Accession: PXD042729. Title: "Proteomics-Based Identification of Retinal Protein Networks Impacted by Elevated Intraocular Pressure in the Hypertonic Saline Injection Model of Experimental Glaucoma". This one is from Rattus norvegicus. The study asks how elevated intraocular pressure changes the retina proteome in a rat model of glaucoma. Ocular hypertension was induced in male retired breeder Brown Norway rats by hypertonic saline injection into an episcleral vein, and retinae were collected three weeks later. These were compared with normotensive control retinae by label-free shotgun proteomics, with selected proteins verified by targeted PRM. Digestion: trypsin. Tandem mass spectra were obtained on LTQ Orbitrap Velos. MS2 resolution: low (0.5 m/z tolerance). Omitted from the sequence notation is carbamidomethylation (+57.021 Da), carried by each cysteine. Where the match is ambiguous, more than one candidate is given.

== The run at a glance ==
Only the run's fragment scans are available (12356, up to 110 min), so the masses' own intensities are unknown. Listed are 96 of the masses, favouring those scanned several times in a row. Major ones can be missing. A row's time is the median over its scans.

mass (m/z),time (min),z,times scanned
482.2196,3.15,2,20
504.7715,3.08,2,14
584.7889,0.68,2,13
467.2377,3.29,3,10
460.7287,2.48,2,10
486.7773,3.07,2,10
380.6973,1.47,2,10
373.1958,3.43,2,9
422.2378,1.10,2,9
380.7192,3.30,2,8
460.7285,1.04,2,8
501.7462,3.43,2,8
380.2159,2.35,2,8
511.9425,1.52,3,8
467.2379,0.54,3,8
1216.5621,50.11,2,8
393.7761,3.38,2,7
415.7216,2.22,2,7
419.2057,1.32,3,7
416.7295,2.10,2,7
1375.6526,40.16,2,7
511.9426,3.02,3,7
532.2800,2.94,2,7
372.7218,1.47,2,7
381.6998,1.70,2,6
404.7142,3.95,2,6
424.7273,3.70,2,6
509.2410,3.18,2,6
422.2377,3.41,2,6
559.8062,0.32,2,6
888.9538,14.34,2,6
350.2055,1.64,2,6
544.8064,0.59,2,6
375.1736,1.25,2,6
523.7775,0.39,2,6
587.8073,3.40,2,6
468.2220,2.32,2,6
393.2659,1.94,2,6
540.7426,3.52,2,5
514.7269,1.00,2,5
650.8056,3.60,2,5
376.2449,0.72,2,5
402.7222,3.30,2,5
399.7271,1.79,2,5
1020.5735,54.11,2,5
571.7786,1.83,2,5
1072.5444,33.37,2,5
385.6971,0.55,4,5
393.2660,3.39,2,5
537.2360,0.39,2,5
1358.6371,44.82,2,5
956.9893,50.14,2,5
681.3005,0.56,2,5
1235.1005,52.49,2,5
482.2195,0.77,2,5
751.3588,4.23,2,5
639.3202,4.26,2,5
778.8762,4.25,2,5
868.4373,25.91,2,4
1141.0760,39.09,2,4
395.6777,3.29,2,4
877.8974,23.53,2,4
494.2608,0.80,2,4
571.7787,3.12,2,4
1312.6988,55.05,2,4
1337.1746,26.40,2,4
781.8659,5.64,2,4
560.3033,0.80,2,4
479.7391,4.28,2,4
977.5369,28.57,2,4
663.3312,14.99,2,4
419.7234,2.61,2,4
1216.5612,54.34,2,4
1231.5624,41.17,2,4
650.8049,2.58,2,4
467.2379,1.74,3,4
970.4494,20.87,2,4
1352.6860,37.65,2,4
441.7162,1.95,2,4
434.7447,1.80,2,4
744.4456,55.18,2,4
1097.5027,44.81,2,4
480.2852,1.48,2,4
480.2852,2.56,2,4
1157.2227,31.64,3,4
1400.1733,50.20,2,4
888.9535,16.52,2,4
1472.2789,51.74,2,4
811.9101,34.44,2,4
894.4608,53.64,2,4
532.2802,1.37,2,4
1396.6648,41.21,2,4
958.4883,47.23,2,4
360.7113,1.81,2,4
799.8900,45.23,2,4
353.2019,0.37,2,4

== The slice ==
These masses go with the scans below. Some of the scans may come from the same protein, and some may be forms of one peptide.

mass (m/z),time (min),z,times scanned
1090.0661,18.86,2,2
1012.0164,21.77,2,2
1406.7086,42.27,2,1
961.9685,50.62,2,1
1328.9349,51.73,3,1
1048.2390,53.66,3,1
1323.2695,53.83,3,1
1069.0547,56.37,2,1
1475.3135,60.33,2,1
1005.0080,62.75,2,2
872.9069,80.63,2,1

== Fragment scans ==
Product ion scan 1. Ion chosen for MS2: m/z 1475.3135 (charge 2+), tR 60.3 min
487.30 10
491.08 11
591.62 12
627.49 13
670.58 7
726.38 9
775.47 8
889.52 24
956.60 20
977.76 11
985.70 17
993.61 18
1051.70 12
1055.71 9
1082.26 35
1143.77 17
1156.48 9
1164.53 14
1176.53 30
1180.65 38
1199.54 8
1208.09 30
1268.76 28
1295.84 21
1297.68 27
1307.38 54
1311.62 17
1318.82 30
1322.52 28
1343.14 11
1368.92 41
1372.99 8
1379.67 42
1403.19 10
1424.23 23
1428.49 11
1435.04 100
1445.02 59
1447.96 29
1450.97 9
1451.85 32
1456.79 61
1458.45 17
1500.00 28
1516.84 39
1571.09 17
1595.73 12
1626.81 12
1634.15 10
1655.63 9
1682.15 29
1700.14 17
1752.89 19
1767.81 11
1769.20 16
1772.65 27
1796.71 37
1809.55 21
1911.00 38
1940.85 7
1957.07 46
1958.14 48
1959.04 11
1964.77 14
Top hit: GHAAPILYAVWAEAGFLPEAELLNLRK
Conf.: 90%
Not ruled out: -
Assignments: y(23)++ at 1307.38 | y(17) isotope at 1958.14 | y(17) at 1957.07 | b(13) at 1379.67 | y(13) at 1500.00 | y(11) at 1295.84 | y(8) at 956.60 | y(16)-H2O at 1752.89 | b(10) at 993.61 | y(15) at 1700.14 | y(14) at 1571.09 | a(16) at 1626.81 | y(24)++ at 1343.14 | b(17) at 1767.81 | b(14) at 1450.97

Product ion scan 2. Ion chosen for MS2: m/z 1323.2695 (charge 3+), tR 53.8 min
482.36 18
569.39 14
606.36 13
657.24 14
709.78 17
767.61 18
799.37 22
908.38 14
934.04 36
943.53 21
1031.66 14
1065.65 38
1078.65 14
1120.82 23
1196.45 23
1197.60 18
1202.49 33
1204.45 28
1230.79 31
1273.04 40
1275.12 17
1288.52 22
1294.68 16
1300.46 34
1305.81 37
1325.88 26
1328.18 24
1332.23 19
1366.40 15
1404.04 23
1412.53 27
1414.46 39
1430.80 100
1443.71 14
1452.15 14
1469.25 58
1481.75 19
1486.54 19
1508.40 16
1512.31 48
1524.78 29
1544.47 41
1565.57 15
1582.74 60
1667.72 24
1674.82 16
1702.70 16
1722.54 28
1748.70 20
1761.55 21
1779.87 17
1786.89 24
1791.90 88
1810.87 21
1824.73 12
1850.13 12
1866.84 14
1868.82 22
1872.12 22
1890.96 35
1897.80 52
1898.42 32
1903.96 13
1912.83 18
Top hit: MAAISESNINLCGSHCGVSIGEDGPSQMALEDLAMFR
Conf.: 90%
Not ruled out: -
Assignments: y(29)++ at 1582.74 | y(27)++ at 1469.25 | b(36)++ at 1897.80 | b(30)++ at 1544.47 | y(9) at 1065.65 | y(17)++ at 934.04 | b(23)++ at 1202.49 | b(24)++ at 1230.79 | y(26)++ at 1412.53 | y(10) at 1196.45 | y(10) isotope at 1197.60 | y(14) at 1565.57 | b(10) at 1031.66 | b(28)++ at 1452.15 | y(17) at 1866.84

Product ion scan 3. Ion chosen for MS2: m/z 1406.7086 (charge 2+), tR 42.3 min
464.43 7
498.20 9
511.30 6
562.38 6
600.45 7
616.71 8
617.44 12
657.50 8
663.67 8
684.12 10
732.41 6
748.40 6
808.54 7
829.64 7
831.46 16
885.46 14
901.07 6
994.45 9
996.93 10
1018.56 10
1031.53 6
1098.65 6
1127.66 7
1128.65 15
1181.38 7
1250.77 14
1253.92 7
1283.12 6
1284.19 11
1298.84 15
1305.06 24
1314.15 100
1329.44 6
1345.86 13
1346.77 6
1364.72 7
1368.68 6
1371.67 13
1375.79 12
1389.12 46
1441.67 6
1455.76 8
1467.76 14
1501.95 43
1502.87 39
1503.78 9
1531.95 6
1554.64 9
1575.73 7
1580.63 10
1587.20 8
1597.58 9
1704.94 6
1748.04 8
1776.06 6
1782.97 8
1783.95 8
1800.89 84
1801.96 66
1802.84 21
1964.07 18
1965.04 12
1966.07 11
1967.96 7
Top hit: SVPMSTVFYPSDGVATEKAVELAANTK
Conf.: 90%
Not ruled out: -
Assignments: y(25)++ at 1314.15 | y(18) at 1800.89 | y(18) isotope at 1801.96 | y(15) at 1501.95 | y(15) isotope at 1502.87 | y(19) at 1964.07 | b(8)-H2O at 831.46 | b(14) at 1467.76 | y(13) at 1345.86 | y(19) isotope at 1965.04 | y(6) at 617.44 | b(9)-H2O at 994.45 | y(18)-H2O at 1782.97 | b(19) at 1967.96 | y(6)-NH3 at 600.45 | b(13) at 1368.68 | b(21)++ at 1098.65 | y(13) isotope at 1346.77 | y(18)++ at 901.07

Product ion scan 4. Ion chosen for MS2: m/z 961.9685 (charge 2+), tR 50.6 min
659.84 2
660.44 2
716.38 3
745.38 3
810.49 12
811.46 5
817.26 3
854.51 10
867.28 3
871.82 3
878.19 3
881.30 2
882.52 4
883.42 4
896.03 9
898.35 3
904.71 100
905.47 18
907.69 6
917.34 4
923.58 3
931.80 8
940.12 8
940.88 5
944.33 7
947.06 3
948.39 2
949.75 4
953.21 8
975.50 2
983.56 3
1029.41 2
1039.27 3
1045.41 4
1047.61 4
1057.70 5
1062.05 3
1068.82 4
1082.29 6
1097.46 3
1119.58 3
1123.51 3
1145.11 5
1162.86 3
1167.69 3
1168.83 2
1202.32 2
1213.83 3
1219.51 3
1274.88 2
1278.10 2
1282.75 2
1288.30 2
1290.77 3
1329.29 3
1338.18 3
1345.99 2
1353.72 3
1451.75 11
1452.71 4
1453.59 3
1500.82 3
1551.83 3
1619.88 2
Top hit: DRTVPFCSTFAAFFTR
Conf.: 90%
Not ruled out: -
Assignments: y(15)++ at 904.71 | y(12) at 1451.75 | y(12) isotope at 1452.71 | b(13) at 1500.82 | b(12) at 1353.72 | b(6) at 716.38 | b(11) at 1282.75

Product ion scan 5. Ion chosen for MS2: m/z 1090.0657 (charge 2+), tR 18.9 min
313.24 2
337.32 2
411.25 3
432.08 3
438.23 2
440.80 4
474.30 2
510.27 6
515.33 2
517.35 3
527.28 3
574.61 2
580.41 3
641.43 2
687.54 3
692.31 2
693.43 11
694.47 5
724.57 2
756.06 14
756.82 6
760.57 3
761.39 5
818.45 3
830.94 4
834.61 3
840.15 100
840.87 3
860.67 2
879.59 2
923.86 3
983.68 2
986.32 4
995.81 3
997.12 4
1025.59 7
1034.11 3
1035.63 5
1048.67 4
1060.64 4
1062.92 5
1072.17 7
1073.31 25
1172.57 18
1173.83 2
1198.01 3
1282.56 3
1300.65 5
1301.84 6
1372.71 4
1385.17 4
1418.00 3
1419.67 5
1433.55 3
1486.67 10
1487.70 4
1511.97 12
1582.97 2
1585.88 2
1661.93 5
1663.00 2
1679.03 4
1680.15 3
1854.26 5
Top hit: LGQSDPAPLQHQVDVYQKR
Conf.: 90%
Not ruled out: -
Assignments: y(14)++ at 840.15 | y(9) at 1172.57 | y(12)++ at 756.06 | y(5) at 693.43 | b(14) at 1486.67 | y(10) at 1300.65 | y(5) isotope at 694.47 | y(8) at 1035.63 | y(14)-NH3 at 1661.93 | b(14) isotope at 1487.70 | y(14) at 1679.03 | b(6)-H2O at 580.41 | y(10)-H2O at 1282.56 | y(14) isotope at 1680.15 | b(9) at 879.59 | y(14)-NH3 isotope at 1663.00 | b(15) at 1585.88 | a(7) at 641.43

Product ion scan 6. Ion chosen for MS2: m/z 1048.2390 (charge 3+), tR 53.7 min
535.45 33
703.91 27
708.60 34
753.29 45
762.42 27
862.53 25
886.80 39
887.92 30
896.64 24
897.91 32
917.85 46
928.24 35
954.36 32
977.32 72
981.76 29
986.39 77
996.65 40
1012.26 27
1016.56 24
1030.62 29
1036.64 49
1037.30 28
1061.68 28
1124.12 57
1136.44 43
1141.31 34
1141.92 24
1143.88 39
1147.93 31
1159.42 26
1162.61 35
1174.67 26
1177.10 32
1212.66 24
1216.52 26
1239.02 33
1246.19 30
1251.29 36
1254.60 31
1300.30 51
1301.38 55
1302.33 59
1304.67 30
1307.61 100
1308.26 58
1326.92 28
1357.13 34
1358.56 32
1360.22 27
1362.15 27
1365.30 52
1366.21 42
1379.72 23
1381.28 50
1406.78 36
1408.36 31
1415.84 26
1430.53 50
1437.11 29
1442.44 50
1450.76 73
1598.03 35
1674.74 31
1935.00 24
Top hit: TLAKETFAATASQLHSNVVNYVQQILAPK
Conf.: 90%
Not ruled out: -
Assignments: b(27)++ at 1450.76 | b(21)++ at 1124.12 | y(25)++ at 1365.30 | b(17)++ at 886.80 | y(21)++ at 1141.31 | y(22)++ at 1177.10 | b(25)++ at 1358.56 | y(19)+++ at 703.91 | b(12)-H2O at 1174.67 | b(14)-H2O at 1415.84 | b(8) at 862.53 | b(10)-H2O at 1016.56 | y(8) at 896.64

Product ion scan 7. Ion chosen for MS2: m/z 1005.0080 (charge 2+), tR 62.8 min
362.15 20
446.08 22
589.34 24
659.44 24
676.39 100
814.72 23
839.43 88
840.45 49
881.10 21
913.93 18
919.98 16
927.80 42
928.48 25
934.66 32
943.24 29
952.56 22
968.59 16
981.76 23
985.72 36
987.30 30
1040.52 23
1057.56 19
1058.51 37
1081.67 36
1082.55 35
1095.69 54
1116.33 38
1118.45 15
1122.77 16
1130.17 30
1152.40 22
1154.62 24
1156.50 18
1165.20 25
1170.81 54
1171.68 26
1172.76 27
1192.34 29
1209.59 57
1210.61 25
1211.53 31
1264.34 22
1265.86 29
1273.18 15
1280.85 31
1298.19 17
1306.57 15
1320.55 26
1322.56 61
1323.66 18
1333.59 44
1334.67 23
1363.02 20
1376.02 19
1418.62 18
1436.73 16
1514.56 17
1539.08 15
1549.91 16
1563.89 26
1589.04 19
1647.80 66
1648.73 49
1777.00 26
Top hit: NMAEQIIQEIYSQVQSK
Conf.: 99%
Not ruled out: -
Assignments: y(6) at 676.39 | y(7) at 839.43 | b(14) at 1647.80 | y(11) at 1322.56 | y(10) at 1209.59 | y(7) isotope at 840.45 | b(14) isotope at 1648.73 | b(11) at 1333.59 | y(9) at 1081.67 | y(13) at 1563.89 | y(10) isotope at 1210.61 | b(8) at 928.48 | y(5) at 589.34 | b(11) isotope at 1334.67 | b(9)-NH3 at 1040.52 | y(8) at 952.56 | b(4) at 446.08 | y(3) at 362.15 | b(9) at 1057.56 | y(11) isotope at 1323.66

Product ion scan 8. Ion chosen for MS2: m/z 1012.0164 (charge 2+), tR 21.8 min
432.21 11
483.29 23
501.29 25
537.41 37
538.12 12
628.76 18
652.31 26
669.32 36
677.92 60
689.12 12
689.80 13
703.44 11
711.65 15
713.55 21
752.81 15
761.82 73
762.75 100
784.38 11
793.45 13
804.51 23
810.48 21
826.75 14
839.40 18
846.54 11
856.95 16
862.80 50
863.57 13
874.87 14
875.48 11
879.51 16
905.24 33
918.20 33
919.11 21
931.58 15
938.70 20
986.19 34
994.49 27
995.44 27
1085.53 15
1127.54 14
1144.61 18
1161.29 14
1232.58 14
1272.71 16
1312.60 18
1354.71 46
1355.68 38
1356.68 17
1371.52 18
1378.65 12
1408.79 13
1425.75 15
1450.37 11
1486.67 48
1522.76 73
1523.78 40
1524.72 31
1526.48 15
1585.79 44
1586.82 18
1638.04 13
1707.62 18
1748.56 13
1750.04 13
Compared with scan 5, this peptide measures about 156.10 Da lighter. Shared peaks include scan 5's b(14) and b(15). Shifted by that mass, divided by the ion's charge: scan 5's y(5) to 537.41 (y(4) here), y(12)++ to 677.92 (y(11)++ here), y(14) to 1522.76 (y(13) here), y(14)++ to 761.82 (y(13)++ here).
Top hit: LGQSDPAPLQHQVDVYQK
Conf.: 99%
Not ruled out: -
Assignments: y(13)++ at 761.82 | y(13) at 1522.76 | y(11)++ at 677.92 | y(15)++ at 862.80 | b(14) at 1486.67 | y(11) at 1354.71 | b(15) at 1585.79 | y(13) isotope at 1523.78 | y(11) isotope at 1355.68 | y(4) at 537.41 | b(7) at 669.32 | y(5) or b(7)-NH3 at 652.31 | b(5) at 501.29 | b(5)-H2O at 483.29 | y(12)++ at 713.55 | y(9) or b(11) at 1144.61 | b(15) isotope at 1586.82 | y(7) or b(9) at 879.51 | b(12) at 1272.71 | y(12) at 1425.75 | b(11)-NH3 or y(9)-NH3 at 1127.54 | b(15)++ at 793.45

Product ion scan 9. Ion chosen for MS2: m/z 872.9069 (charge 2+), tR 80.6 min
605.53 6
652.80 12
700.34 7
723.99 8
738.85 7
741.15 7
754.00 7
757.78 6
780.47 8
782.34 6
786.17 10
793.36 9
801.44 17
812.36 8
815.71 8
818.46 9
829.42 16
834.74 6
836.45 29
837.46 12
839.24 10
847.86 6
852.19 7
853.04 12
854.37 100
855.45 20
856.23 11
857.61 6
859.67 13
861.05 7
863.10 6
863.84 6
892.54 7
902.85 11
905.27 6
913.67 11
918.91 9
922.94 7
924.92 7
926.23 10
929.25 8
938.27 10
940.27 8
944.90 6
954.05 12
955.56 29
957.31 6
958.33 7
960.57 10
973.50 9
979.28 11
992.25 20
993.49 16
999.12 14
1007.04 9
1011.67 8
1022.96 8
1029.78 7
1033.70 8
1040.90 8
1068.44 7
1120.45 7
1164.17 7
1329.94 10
Top hit: none found

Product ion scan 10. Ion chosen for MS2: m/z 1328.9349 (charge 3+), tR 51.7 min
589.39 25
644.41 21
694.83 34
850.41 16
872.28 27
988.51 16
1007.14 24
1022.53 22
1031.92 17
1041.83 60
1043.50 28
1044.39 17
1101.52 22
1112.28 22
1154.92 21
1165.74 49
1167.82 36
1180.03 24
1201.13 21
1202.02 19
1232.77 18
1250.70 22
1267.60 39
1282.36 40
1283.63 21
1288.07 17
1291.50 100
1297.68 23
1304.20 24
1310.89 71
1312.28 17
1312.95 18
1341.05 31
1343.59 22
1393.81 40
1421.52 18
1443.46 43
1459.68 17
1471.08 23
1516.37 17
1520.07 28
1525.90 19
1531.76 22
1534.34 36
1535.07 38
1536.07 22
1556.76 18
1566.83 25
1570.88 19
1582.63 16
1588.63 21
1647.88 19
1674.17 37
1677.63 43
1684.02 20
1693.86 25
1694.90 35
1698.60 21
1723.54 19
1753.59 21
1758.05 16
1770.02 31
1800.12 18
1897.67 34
Top hit: MAAISESNINLCGSHCGVSIGEDGPSQMALEDLAM(+15.99)FR isolated at M+1
Conf.: 15%
Not ruled out: MAAISESNINLCGSHCGVSIGEDGPSQ(+0.98)M(+15.99)ALEDLAMFR [10%]; MAAISESNINLCGSHCGVSIGEDGPSQ(+0.98)MALEDLAM(+15.99)FR [10%]
Assignments (top candidate): y(19)++ at 1041.83 | y(28)++ at 1534.34 | y(25)++ at 1341.05 | b(13)-H2O at 1343.59 | y(30)++ at 1647.88 | y(24)++ at 1312.28

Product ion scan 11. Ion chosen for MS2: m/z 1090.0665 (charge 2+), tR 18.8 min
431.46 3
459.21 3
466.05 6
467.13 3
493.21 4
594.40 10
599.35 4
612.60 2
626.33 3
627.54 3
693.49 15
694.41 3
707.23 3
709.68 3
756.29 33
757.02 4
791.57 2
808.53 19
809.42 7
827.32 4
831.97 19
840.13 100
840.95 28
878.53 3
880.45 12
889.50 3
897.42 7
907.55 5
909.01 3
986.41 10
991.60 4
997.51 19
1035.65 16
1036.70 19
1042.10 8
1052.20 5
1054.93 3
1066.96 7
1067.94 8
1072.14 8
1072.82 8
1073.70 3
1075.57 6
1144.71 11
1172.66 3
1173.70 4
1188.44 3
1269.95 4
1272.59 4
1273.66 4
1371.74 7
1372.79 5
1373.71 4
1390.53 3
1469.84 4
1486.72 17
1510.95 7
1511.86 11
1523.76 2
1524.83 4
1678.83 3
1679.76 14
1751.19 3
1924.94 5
Same precursor as scan 5 and at about the same time. The peaks in common include that scan's b(14), y(5), y(8), y(9), y(12)++, y(14) and y(14)++.
Top hit: LGQSDPAPLQHQVDVYQKR
Conf.: 99%
Not ruled out: -
Assignments: y(14)++ at 840.13 | y(12)++ at 756.29 | y(6) at 808.53 | b(14) at 1486.72 | y(8) at 1035.65 | y(5) at 693.49 | b(11) at 1144.71 | y(4) at 594.40 | y(12) at 1510.95 | y(6) isotope at 809.42 | b(13) at 1371.74 | y(7) at 907.55 | b(13) isotope at 1372.79 | b(12) at 1272.59 | b(12) isotope at 1273.66 | b(14)-NH3 at 1469.84 | y(9) at 1172.66 | y(5) isotope at 694.41 | y(3) at 431.46 | y(14) at 1678.83 | y(7)-H2O at 889.50

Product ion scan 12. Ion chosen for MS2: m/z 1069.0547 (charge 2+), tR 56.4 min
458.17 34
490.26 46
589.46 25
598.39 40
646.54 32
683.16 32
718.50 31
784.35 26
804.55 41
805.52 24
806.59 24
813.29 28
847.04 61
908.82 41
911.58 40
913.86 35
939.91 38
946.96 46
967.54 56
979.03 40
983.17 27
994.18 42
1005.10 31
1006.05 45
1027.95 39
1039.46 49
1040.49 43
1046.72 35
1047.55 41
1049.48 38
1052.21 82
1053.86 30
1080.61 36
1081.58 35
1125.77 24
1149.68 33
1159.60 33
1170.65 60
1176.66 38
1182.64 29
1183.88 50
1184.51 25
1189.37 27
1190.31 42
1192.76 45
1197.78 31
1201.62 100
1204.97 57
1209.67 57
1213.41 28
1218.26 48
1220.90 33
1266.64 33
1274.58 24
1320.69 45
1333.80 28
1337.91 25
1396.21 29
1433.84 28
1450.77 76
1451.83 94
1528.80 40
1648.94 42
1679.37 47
Against scan 7, this peptide measures about 128.09 Da heavier. The peaks in common include scan 7's b(11). Moved by the same mass: scan 7's y(3) to 490.26 (y(4) here), y(6) to 804.55 (y(7) here), y(7) to 967.54 (y(8) here), y(8) to 1080.61 (y(9) here), y(9) to 1209.67 (y(10) here).
Top hit: NMAEQIIQEIYSQVQSKK
Conf.: 99%
Not ruled out: -
Assignments: y(12) at 1450.77 | b(10) at 1170.65 | y(10) at 1209.67 | y(8) at 967.54 | b(9)-H2O at 1039.46 | y(4) at 490.26 | y(7) at 804.55 | y(9) at 1080.61 | b(11) at 1333.80 | y(12)-NH3 at 1433.84 | y(5) at 589.46 | y(11) at 1337.91 | y(7) isotope at 805.52

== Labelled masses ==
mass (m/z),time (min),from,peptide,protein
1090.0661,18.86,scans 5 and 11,LGQSDPAPLQHQVDVYQKR,Tkt
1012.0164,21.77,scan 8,LGQSDPAPLQHQVDVYQK,Tkt
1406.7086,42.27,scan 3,SVPMSTVFYPSDGVATEKAVELAANTK,Tkt
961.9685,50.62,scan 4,DRTVPFCSTFAAFFTR,Tkt
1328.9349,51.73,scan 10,MAAISESNINLCGSHCGVSIGEDGPSQMALEDLAM(+15.99)FR isolated at M+1 (only a guess),"Tkt, if the peptide is right"
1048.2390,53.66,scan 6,TLAKETFAATASQLHSNVVNYVQQILAPK,a variant or close relative of Rnpep
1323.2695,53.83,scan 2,MAAISESNINLCGSHCGVSIGEDGPSQMALEDLAMFR,Tkt
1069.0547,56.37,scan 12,NMAEQIIQEIYSQVQSKK,Tkt
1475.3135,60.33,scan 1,GHAAPILYAVWAEAGFLPEAELLNLRK,Tkt
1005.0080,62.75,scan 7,NMAEQIIQEIYSQVQSK,Tkt
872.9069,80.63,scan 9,unknown,-

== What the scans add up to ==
- Scans 1, 2, 3, 4, 5, 7, 8, 11 and 12: 8 peptides of Transketolase (Tkt, P50137). These scans cover residues 76-102, 187-205, 265-282, 380-395 and 402-465 of its 623 residues. Scan 10 may belong here too.